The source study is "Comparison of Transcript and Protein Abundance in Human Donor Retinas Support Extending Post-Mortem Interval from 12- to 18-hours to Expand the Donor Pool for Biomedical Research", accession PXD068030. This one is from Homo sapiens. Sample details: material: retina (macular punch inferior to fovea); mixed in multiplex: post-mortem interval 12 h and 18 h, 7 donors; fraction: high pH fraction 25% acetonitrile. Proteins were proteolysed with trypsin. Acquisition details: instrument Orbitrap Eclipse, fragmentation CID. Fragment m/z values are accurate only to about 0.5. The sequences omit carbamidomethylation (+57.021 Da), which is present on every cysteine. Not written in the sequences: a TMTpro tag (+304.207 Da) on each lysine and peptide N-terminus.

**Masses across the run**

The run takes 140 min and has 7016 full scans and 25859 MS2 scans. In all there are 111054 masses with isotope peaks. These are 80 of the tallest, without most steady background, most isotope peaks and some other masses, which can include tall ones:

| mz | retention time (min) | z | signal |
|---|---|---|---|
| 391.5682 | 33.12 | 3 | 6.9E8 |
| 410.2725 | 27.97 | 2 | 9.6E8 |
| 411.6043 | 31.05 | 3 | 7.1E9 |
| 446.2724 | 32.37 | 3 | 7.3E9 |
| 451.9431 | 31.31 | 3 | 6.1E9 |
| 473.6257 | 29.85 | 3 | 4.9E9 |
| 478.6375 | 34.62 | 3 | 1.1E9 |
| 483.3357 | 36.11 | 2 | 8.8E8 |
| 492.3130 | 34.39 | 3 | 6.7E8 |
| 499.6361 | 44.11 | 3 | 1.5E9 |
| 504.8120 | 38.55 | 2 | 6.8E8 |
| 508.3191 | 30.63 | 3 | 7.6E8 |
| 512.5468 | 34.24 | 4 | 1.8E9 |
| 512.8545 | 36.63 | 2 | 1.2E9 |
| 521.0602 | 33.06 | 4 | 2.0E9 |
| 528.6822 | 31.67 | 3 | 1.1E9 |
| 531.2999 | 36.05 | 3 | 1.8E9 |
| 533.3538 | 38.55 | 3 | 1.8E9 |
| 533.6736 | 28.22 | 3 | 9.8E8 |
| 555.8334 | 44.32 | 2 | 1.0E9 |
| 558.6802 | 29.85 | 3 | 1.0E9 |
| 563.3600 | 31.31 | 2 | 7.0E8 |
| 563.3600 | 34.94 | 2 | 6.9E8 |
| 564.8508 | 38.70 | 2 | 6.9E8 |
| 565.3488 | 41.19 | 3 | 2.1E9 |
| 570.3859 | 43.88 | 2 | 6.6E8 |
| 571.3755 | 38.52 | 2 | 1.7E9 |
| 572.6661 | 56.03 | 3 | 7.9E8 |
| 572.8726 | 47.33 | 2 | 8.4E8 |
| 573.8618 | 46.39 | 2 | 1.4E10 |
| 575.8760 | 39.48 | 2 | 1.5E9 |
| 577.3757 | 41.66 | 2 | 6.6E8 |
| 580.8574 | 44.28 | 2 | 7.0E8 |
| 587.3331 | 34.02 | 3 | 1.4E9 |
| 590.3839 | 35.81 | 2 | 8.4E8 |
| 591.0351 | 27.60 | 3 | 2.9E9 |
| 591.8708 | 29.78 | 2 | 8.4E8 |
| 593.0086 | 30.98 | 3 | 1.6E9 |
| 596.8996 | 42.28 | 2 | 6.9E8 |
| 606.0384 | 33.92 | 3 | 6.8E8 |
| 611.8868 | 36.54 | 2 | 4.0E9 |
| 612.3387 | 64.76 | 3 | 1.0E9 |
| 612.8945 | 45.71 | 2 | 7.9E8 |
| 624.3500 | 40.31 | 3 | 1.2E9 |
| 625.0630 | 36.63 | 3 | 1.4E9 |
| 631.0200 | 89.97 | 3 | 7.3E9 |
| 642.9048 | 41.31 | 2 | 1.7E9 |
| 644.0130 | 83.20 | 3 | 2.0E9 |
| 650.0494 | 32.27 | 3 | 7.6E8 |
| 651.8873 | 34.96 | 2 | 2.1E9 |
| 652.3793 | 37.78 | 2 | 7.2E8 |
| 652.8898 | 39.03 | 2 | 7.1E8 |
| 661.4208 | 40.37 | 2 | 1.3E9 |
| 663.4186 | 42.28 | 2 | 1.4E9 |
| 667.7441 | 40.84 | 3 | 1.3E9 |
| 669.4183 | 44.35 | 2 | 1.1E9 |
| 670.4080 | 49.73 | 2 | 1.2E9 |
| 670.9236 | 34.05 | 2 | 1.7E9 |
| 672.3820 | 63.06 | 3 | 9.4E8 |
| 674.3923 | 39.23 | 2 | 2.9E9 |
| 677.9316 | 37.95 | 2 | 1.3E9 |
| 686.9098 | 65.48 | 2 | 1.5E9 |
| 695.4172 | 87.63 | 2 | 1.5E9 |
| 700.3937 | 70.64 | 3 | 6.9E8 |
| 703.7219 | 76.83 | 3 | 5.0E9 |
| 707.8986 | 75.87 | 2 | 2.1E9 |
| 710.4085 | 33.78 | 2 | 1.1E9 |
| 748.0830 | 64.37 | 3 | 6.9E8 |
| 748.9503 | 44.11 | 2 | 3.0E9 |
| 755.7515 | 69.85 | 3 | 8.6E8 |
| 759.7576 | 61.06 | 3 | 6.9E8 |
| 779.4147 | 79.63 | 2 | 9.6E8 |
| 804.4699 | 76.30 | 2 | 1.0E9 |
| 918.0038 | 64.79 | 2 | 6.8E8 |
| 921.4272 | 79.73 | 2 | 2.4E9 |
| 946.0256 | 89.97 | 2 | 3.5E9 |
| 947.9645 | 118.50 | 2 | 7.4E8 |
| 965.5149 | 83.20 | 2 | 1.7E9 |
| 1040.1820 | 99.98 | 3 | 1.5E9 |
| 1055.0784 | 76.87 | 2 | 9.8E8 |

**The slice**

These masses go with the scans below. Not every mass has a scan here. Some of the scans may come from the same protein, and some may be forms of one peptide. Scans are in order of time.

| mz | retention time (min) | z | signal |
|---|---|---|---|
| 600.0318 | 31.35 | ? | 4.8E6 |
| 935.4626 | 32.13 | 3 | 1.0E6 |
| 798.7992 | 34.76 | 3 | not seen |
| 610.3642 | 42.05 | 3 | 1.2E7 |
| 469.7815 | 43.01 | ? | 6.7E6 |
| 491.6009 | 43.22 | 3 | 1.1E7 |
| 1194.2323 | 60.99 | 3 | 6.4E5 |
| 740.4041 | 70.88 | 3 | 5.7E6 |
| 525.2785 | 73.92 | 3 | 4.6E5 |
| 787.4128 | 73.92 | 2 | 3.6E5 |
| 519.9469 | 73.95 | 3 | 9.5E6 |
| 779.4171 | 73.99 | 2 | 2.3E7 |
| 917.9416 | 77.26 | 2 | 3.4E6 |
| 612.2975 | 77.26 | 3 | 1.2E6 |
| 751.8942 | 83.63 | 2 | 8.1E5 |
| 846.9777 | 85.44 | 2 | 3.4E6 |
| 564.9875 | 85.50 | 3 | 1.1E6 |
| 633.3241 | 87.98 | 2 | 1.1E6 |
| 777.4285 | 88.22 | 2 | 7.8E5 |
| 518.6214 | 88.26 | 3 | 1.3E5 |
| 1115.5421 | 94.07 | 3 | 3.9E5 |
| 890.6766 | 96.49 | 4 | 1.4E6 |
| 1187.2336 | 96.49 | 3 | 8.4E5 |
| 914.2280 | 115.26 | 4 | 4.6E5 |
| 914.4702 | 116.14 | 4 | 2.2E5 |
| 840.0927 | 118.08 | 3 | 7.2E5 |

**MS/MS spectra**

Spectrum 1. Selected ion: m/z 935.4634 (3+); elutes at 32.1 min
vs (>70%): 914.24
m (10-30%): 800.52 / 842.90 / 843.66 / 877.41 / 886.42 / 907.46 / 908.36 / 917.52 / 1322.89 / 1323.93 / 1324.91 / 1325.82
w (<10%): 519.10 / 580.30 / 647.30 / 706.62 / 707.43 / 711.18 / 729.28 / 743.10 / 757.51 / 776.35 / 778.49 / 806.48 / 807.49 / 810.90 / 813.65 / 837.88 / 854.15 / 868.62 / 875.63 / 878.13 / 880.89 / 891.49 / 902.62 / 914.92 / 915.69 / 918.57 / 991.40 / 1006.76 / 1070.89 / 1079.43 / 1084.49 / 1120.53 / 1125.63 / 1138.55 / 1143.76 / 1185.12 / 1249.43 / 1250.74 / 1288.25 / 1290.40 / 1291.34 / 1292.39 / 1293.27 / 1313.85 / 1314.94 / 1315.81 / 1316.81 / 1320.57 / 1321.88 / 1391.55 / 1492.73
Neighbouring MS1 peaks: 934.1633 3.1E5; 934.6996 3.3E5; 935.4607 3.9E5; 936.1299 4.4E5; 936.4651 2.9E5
Call: MKPAM[Oxidation]ETAAEENTEQSQER
Assignment confidence: 0.85
Other possibilities: M[Oxidation]KPAMETAAEENTEQSQER, probability 0.15
Positional isomers that this scan does not fully resolve.
Peak labels (best match): 907.46 (b11++), 842.90 (b10++), 877.41 (y7), 1315.81 (b18++), 1320.57 (y11), 1120.53 (y9), 991.40 (y8), 707.43 (b7++), 778.49 (b9++), 1185.12 (y18++), 1249.43 (y10), 868.62 (b2), 1492.73 (y13), 647.30 (y5), 776.35 (y6), 1143.76 (b15++), 1391.55 (y12)

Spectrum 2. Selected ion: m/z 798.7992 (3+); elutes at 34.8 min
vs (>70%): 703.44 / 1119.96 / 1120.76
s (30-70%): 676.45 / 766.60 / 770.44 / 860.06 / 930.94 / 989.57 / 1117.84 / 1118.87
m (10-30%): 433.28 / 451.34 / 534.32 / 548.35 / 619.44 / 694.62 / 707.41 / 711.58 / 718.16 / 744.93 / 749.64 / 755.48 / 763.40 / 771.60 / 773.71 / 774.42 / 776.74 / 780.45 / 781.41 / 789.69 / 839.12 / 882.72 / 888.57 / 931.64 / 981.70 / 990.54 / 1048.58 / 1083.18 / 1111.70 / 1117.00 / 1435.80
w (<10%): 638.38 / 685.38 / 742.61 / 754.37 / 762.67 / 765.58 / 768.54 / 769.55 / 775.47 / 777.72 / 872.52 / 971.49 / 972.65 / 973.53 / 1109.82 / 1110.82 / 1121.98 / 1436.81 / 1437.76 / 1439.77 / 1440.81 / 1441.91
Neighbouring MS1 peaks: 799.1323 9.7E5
Call: QTPSGPTKPSEGPAK
Assignment confidence: 0.99
Peak labels: 703.44 (b8++), 989.57 (y7), 860.06 (b11++), 930.94 (y13++), 676.45 (y4), 981.70 (y14++), 990.54 (y7 M+1), 888.57 (b12++), 694.62 (b8-H2O++), 534.32 (b2), 619.44 (y3), 451.34 (y1), 433.28 (b1), 839.12 (y11++), 711.58 (y8++), 882.72 (y12++), 972.65 (b14++ or y14-H2O++), 971.49 (y7-H2O), 872.52 (b6)

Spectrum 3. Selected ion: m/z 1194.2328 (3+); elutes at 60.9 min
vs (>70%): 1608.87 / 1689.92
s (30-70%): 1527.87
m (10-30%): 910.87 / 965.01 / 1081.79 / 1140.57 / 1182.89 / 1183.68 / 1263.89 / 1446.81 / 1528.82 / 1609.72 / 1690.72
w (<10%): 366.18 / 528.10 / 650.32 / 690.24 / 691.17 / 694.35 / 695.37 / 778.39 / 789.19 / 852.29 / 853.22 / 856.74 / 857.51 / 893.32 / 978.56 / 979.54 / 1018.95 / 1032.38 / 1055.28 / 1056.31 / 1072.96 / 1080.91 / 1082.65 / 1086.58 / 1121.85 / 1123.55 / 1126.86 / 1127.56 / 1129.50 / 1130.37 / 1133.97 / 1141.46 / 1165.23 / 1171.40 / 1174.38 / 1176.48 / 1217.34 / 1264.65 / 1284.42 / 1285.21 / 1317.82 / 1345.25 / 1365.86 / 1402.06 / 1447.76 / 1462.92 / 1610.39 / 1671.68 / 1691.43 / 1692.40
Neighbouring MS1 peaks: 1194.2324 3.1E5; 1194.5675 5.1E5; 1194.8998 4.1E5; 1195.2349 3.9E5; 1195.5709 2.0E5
Call: not identified

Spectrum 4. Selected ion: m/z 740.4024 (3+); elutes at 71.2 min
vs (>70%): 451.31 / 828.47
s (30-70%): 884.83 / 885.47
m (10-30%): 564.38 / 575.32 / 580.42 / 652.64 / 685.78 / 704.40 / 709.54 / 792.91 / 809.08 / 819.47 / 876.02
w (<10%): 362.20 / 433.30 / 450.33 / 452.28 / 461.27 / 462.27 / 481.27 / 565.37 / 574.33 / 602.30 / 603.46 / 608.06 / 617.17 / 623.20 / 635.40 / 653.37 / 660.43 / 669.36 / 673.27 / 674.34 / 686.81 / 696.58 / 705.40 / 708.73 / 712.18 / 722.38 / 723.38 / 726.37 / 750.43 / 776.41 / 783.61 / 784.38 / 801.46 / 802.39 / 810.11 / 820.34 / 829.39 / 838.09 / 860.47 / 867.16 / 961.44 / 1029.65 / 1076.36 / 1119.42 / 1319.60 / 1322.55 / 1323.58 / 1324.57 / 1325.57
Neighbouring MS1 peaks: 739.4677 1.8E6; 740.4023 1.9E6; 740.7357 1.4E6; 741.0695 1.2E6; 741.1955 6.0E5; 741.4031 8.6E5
Call: no peptide assigned

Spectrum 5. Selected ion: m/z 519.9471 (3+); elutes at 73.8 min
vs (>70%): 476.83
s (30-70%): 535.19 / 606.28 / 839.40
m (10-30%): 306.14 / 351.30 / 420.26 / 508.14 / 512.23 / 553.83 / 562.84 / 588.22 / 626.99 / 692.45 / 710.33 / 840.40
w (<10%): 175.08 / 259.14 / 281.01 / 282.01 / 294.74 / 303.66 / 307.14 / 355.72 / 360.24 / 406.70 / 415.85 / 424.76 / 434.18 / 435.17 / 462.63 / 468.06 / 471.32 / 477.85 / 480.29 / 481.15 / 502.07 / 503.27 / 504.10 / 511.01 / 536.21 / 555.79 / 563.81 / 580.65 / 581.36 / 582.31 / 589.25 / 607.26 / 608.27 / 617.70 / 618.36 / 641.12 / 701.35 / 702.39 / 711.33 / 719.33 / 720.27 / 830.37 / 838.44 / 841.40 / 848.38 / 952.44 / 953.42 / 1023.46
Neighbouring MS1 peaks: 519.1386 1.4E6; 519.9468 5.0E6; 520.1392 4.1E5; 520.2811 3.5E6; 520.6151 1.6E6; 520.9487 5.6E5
Call: YLEEIATQMR
Assignment confidence: 0.99
Peak labels: 476.83 (b5++), 839.40 (b4), 606.28 (y5), 535.19 (y4), 562.84 (b7++), 588.22 (y5-H2O), 420.26 (b4++), 306.14 (y2), 626.99 (b8++), 840.40 (b4 M+1), 710.33 (b3), 512.23 (b6++), 553.83 (b7-H2O++), 351.30 (y6-H2O++), 692.45 (b9++ or b3-H2O), 434.18 (y3), 701.35 (y6-H2O), 607.26 (y5 M+1), 581.36 (b2), 536.21 (y4 M+1), 360.24 (y6++), 952.44 (b5), 719.33 (y6), 424.76 (y7++), 711.33 (b3 M+1), 830.37 (y7-H2O), 503.27 (b6-H2O++), 702.39 (y6-H2O M+1), 848.38 (y7), 953.42 (b5 M+1), 175.08 (y1), 582.31 (b2 M+1), 435.17 (y3 M+1), 720.27 (y6 M+1)

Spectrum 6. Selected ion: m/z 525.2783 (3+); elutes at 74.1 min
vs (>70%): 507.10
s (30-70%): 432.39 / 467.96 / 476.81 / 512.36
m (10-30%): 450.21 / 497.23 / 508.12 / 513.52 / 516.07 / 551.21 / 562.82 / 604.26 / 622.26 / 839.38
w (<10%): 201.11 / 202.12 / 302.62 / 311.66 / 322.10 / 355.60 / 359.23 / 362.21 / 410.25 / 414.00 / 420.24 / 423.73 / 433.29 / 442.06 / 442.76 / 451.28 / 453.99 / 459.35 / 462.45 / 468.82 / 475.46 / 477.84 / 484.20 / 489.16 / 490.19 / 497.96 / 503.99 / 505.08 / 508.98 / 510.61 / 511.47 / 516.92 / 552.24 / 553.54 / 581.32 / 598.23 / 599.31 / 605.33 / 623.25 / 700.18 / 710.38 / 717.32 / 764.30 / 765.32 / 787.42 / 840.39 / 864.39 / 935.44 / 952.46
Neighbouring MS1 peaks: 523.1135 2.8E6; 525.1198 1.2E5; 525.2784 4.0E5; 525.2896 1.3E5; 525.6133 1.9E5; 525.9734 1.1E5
Compared with scan 5, the neutral mass is about 15.99 Da heavier. The peaks in common include scan 5's b2, b3, b4, b4++, b5, b5++, b6++ and b7++. Shifted by that mass: scan 5's y2 to 322.10, y3 to 450.21, y4 to 551.21, y5 to 622.26, y7 to 864.39.
Call: YLEEIATQM[Oxidation]R
Assignment confidence: 0.99
Peak labels: 467.96 (b5-H2O++), 476.81 (b5++), 432.39 (y7++), 512.36 (b6++), 839.38 (b4), 551.21 (y4), 622.26 (y5), 497.23 (y8++), 562.82 (b7++), 604.26 (y5-H2O), 450.21 (y3), 420.24 (b4++), 840.39 (b4 M+1), 710.38 (b3), 581.32 (b2), 322.10 (y2), 952.46 (b5), 623.25 (y5 M+1), 552.24 (y4 M+1), 605.33 (y5-H2O M+1), 311.66 (y5++), 864.39 (y7)

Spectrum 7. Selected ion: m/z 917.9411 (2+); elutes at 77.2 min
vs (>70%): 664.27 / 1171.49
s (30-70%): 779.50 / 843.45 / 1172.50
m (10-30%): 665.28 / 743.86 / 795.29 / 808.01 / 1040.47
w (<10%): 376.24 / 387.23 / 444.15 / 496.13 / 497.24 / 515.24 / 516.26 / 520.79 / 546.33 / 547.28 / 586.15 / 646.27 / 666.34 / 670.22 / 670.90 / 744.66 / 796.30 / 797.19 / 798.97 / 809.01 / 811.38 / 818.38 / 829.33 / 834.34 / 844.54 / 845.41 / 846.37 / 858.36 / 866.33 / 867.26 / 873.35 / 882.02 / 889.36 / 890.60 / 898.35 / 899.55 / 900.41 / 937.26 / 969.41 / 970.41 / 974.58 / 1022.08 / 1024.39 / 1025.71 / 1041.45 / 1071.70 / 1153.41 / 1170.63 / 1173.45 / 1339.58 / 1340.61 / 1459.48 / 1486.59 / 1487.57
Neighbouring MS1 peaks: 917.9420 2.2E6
Call: ASYGQSAAMPAFAGAM
Assignment confidence: 0.99
Peak labels: 1171.49 (b9), 664.27 (y7), 1172.50 (b9 M+1), 1040.47 (b8), 795.29 (y8), 969.41 (b7), 1339.58 (b11), 796.30 (y8 M+1), 866.33 (y9), 1486.59 (b12), 811.38 (b5), 1041.45 (b8 M+1), 496.13 (y5), 646.27 (y7-H2O), 1487.57 (b12 M+1), 898.35 (b6), 1340.61 (b11 M+1), 970.41 (b7 M+1), 867.26 (y9 M+1), 497.24 (y5 M+1)

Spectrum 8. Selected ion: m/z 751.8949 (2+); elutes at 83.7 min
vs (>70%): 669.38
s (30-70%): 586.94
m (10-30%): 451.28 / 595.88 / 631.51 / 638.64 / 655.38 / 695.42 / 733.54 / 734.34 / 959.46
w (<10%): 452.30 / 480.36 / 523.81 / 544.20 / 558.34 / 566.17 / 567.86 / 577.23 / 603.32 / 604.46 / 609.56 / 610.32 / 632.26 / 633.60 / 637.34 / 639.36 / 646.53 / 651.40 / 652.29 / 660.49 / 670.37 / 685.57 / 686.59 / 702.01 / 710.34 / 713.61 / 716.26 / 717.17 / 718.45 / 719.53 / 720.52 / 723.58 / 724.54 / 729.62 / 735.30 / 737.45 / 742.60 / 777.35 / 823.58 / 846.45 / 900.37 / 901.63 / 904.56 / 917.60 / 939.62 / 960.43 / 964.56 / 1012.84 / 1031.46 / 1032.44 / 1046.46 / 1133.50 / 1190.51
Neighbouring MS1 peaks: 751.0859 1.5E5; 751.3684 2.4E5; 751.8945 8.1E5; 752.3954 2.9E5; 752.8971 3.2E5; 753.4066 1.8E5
Call: QAVDQISSGFF
Assignment confidence: 0.90
Peak labels: 959.46 (b6), 544.20 (y5), 1190.51 (b9), 1046.46 (b7), 603.32 (b3), 1133.50 (b8), 846.45 (b5), 900.37 (y8), 960.43 (b6 M+1), 718.45 (b4)

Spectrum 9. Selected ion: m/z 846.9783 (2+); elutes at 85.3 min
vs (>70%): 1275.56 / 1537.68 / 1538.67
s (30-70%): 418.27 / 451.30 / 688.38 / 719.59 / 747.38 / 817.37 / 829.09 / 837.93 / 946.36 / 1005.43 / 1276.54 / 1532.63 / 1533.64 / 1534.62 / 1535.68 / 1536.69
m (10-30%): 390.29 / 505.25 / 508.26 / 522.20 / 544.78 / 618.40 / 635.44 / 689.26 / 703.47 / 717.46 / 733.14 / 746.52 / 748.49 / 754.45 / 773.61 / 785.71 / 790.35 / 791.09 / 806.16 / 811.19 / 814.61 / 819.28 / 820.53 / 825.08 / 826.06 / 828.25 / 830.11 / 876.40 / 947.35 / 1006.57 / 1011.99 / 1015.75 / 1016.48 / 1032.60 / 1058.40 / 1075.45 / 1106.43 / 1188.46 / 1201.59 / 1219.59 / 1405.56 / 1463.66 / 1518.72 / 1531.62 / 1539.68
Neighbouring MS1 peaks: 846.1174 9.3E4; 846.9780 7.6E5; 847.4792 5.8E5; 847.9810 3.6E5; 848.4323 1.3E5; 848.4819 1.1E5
Call: LSLEEETLWLR
Assignment confidence: 0.99
Peak labels: 1275.56 (y10), 1005.43 (b6), 747.38 (b4), 946.36 (y7), 1276.54 (y10 M+1), 837.93 (parent-H2O++), 688.38 (y5), 817.37 (y6), 418.27 (b1), 1075.45 (y8), 1219.59 (b8), 1106.43 (b7), 1188.46 (y9), 876.40 (b5), 1201.59 (b8-H2O), 748.49 (b4 M+1), 505.25 (b2), 1058.40 (y8-NH3), 618.40 (b3), 1518.72 (b10), 689.26 (y5 M+1), 1006.57 (b6 M+1), 947.35 (y7 M+1), 1405.56 (b9), 390.29 (a1)

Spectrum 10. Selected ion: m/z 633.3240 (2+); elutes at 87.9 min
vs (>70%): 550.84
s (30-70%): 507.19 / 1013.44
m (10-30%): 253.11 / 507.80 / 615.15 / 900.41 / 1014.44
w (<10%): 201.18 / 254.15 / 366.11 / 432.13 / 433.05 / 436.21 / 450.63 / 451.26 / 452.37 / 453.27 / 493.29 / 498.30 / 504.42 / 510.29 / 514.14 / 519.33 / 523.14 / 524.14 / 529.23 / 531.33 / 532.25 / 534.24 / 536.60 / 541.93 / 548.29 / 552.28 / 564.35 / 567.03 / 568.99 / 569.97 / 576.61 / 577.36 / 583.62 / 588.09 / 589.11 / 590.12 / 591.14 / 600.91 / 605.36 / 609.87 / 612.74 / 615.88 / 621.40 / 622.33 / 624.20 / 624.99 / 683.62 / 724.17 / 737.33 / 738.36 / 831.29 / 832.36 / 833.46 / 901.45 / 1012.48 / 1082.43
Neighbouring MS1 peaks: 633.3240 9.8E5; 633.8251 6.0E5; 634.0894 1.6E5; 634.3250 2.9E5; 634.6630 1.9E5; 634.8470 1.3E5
Call: MSVDYISF
Assignment confidence: 0.99
Peak labels: 1013.44 (b6), 900.41 (b5), 253.11 (y2), 1014.44 (b6 M+1), 624.20 (parent-H2O++), 605.36 (b3-NH3), 901.45 (b5 M+1), 737.33 (b4), 366.11 (y3), 622.33 (b3), 738.36 (b4 M+1)

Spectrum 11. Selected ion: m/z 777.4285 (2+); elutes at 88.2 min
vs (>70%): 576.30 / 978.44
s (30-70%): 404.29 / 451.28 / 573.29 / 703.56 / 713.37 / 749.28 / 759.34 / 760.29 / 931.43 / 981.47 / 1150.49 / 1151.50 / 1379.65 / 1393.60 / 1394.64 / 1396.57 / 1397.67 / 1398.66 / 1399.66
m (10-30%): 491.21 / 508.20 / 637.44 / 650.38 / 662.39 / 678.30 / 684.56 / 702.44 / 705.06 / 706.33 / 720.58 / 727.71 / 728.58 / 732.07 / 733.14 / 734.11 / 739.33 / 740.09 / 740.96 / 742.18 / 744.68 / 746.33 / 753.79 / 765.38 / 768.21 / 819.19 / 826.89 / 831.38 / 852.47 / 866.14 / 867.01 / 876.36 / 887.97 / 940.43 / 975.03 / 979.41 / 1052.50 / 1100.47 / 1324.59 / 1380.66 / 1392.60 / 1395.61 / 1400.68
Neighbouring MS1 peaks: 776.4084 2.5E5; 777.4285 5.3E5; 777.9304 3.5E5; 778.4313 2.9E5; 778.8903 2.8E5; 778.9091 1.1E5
Call: VGDYIEAVLDR
Assignment confidence: 0.99
Peak labels: 978.44 (y8), 576.30 (b3), 1150.49 (y10), 1379.65 (b10), 981.47 (b6), 573.29 (y5), 404.29 (b1), 739.33 (b4), 979.41 (y8 M+1), 1052.50 (b7), 852.47 (b5), 1380.66 (b10 M+1), 702.44 (y6)

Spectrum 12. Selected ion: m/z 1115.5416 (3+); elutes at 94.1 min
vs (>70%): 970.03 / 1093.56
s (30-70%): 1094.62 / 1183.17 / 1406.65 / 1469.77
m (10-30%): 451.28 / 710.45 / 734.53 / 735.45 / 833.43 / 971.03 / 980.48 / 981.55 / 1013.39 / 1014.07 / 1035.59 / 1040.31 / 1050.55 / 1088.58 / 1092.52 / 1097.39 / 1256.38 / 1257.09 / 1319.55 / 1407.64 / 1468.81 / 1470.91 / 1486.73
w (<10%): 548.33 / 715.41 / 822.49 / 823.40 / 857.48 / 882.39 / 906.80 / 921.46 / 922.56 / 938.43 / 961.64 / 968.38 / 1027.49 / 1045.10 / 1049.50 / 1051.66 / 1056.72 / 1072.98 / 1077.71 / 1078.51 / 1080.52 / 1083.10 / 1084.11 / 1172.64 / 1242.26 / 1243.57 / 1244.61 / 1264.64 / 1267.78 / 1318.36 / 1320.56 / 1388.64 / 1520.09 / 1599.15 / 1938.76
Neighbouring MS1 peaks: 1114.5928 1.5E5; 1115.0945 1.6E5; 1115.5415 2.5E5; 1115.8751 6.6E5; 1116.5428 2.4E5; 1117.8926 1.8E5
Call: GADWVFLPESPPEEGWEEQM[Oxidation]CVK
Assignment confidence: 0.99
Peak labels: 970.03 (y13++), 1093.56 (b7), 1406.65 (b10), 1183.17 (y17++), 1094.62 (b7 M+1), 980.48 (b6), 1013.39 (y14++), 1407.64 (b10 M+1), 451.28 (y1), 1319.55 (b9), 833.43 (b5), 1256.38 (y18++), 710.45 (y3), 981.55 (b6 M+1), 1486.73 (y9), 1172.64 (b8-H2O), 1243.57 (y7), 857.48 (y4), 715.41 (y8++), 1938.76 (y13), 1320.56 (b9 M+1), 548.33 (b3), 968.38 (y5-NH3), 1388.64 (b10-H2O), 1318.36 (b20++)

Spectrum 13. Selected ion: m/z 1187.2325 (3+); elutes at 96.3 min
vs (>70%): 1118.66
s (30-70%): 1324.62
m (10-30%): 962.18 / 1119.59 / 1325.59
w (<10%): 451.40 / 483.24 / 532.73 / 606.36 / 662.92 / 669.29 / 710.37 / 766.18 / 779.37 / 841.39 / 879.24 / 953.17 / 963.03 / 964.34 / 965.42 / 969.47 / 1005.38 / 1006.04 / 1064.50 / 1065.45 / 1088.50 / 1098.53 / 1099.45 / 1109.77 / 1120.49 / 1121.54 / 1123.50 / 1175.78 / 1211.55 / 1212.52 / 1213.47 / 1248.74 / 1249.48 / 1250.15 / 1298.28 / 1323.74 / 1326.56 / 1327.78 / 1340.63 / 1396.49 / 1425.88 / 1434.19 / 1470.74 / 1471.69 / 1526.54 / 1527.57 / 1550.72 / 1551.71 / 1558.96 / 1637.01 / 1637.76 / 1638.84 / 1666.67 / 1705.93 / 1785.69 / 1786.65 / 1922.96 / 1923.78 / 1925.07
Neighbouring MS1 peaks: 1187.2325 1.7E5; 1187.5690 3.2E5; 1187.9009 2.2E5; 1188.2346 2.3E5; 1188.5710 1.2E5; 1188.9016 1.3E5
Relative to scan 12, this peptide measures about 215.07 Da heavier. The peaks in common include scan 12's y1 and y3. Shifted by that mass, divided by the ion's charge: scan 12's b20++ to 1425.88 (b22++ here).
Call: ACGADWVFLPESPPEEGWEEQMCVK
Assignment confidence: 0.99
Peak labels: 1118.66 (y16++), 1324.62 (b9), 962.18 (y13++), 1325.59 (b9 M+1), 1637.76 (b12), 1064.50 (b7), 1248.74 (y18++), 1211.55 (b8), 1638.84 (b12 M+1), 1005.38 (y14++), 606.36 (b8++), 1550.72 (b11), 1425.88 (b22++), 532.73 (b7++), 662.92 (b9++), 710.37 (y3), 1212.52 (b8 M+1), 1470.74 (y9), 1551.71 (b11 M+1), 779.37 (b5), 1065.45 (b7 M+1), 1923.78 (y13 M+1), 1922.96 (y13), 1098.53 (y6), 451.40 (y1), 1099.45 (y6 M+1), 841.39 (y4), 965.42 (b6), 1471.69 (y9 M+1), 969.47 (y5)

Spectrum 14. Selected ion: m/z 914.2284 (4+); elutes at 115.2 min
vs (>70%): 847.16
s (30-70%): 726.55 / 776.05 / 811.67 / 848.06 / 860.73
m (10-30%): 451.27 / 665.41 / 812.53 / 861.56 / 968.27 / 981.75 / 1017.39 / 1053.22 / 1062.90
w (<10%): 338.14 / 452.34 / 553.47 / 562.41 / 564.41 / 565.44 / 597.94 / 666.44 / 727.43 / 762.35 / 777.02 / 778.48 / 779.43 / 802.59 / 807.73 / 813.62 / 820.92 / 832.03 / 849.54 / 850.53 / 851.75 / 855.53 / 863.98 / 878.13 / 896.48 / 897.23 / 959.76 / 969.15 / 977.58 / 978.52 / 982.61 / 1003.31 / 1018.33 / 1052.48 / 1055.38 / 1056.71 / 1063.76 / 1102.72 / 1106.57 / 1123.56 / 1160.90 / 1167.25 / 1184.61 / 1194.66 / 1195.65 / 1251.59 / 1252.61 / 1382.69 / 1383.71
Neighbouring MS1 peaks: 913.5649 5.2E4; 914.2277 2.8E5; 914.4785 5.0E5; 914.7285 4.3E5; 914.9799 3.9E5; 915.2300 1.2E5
Call: QEEAFTLAQEVAALEPTDDNSLQALTILYR
Assignment confidence: 0.99
Peak labels: 847.16 (b13++), 811.67 (b12++ or y14++), 776.05 (b11++), 860.73 (y15++), 726.55 (b10++), 968.27 (b15++), 1017.39 (y18++), 981.75 (y17++), 451.27 (y3), 665.41 (y5), 564.41 (y4), 849.54 (y7), 977.58 (y8), 778.48 (y6), 1106.57 (b7-NH3), 666.44 (y5 M+1), 978.52 (y8 M+1), 338.14 (y2), 1194.66 (b8), 1123.56 (b7), 452.34 (y3 M+1), 779.43 (y6 M+1), 562.41 (b2), 762.35 (b4), 565.44 (y4 M+1), 1195.65 (b8 M+1), 1052.48 (y19++)

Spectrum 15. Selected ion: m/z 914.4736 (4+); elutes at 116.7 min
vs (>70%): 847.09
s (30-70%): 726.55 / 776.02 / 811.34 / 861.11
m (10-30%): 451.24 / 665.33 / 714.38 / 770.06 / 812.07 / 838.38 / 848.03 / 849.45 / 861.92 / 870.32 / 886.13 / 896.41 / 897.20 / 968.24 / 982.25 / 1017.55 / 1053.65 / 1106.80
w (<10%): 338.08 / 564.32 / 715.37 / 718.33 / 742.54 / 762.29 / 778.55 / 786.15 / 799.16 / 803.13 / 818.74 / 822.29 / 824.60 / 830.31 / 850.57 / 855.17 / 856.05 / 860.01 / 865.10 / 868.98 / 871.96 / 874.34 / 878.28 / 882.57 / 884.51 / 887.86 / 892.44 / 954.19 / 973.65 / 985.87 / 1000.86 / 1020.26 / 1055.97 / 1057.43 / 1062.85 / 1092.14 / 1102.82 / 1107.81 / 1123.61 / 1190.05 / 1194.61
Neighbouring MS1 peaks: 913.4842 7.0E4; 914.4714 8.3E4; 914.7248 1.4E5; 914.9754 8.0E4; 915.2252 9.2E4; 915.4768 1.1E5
Relative to scan 14, this peptide measures about 0.98 Da heavier. The peaks in common include scan 14's y2, y3, y4, y5, y6, y7, y15++ and y18++.
Call: QEEAFTLAQEVAALEPTDDN[Deamidated]SLQALTILYR
Assignment confidence: 0.70
Other possibilities: QEEAFTLAQEVAALEPTDDNSLQ[Deamidated]ALTILYR, probability 0.20; something else, probability 0.10
Positional isomers that this scan does not fully resolve.
Peak labels (best match): 847.09 (b13++), 861.11 (y15++), 811.34 (b12++), 776.02 (b11++), 726.55 (b10++), 982.25 (y17++), 968.24 (b15++), 451.24 (y3), 849.45 (y7), 665.33 (y5), 1017.55 (y18++), 850.57 (y7 M+1), 762.29 (b4), 564.32 (y4), 1123.61 (b7), 1102.82 (y20++), 778.55 (y6), 892.44 (b5-NH3), 338.08 (y2), 1194.61 (b8)

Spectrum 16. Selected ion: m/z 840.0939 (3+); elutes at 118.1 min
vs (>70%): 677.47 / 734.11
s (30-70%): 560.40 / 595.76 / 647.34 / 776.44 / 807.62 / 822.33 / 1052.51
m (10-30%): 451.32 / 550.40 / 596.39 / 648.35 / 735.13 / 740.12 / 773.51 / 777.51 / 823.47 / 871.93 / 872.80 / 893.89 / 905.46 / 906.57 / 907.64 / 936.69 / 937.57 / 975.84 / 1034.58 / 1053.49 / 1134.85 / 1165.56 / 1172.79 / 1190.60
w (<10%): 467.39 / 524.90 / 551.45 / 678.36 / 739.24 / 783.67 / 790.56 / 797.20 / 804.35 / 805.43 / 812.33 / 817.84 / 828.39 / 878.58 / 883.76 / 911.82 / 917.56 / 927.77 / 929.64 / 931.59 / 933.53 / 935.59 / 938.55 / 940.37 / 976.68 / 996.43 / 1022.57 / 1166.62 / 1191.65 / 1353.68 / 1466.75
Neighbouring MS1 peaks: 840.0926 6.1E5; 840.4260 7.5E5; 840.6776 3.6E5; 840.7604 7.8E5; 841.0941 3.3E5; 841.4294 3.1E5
Call: MGGLAAGADAAYIFEEPFDIR
Assignment confidence: 0.99
Peak labels: 734.11 (b13++), 677.47 (b12++), 647.34 (y5), 595.76 (b11++), 776.44 (y6), 1052.51 (y8), 807.62 (b14++), 560.40 (b10++), 905.46 (y7), 648.35 (y5 M+1), 1053.49 (y8 M+1), 1165.56 (y9), 871.93 (b15++), 936.69 (b16++), 550.40 (y4 or b3), 1172.79 (b20++), 1190.60 (b11), 1034.58 (y8-H2O), 906.57 (y7 M+1), 805.43 (b6), 1353.68 (b12), 1466.75 (b13), 1191.65 (b11 M+1), 1166.62 (y9 M+1), 933.53 (b8)

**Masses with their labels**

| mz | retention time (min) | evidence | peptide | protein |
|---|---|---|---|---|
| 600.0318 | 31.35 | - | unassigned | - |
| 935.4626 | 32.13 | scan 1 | MKPAM[Oxidation]ETAAEENTEQSQER (site uncertain) | GPM6B (or a close relative) |
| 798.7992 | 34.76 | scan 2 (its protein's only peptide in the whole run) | QTPSGPTKPSEGPAK | LMOD1 (rests on one peptide) |
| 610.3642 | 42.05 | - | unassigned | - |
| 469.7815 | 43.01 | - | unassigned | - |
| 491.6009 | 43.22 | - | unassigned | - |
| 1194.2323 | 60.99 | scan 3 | unassigned | - |
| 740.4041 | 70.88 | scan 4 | unassigned | - |
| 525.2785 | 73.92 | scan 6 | YLEEIATQM[Oxidation]R | PFKP |
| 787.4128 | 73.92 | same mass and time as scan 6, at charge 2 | YLEEIATQM[Oxidation]R | PFKP |
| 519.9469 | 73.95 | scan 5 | YLEEIATQMR | PFKP |
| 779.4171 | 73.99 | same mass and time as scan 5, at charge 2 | YLEEIATQMR | PFKP |
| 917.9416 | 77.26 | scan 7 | ASYGQSAAMPAFAGAM | PCYOX1L |
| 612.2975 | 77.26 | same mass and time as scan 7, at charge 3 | ASYGQSAAMPAFAGAM | PCYOX1L |
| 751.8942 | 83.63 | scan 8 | QAVDQISSGFF | PYGB |
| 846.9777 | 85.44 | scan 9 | LSLEEETLWLR | NAA25 |
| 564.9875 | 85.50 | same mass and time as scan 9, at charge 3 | LSLEEETLWLR | NAA25 |
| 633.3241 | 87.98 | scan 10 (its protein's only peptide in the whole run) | MSVDYISF | CPSF3 (rests on one peptide) |
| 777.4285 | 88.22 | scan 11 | VGDYIEAVLDR | PYGB |
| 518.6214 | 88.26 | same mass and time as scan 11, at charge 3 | VGDYIEAVLDR | PYGB |
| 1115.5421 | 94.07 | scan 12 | GADWVFLPESPPEEGWEEQM[Oxidation]CVK | PFKP |
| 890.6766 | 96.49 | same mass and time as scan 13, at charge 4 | ACGADWVFLPESPPEEGWEEQMCVK | PFKP |
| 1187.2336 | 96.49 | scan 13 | ACGADWVFLPESPPEEGWEEQMCVK | PFKP |
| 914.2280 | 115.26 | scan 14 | QEEAFTLAQEVAALEPTDDNSLQALTILYR | NAA25 |
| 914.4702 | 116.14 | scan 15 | QEEAFTLAQEVAALEPTDDN[Deamidated]SLQALTILYR (site uncertain) | NAA25 |
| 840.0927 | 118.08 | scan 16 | MGGLAAGADAAYIFEEPFDIR | PFKP |

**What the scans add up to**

- Scans 5, 6, 12, 13 and 16: 4 peptides of ATP-dependent 6-phosphofructokinase, platelet type (PFKP, Q01813). These scans cover residues 231-255, 487-496 and 593-613 of its 784 residues.
- Scans 8 and 11: 2 peptides of Glycogen phosphorylase, brain form (PYGB, P11216). These scans cover residues 260-270 and 741-751 of its 843 residues.
- Scans 9, 14 and 15: 2 peptides of N-alpha-acetyltransferase 25, NatB auxiliary subunit (NAA25, Q14CX7). These scans cover residues 61-90 and 678-688 of its 972 residues.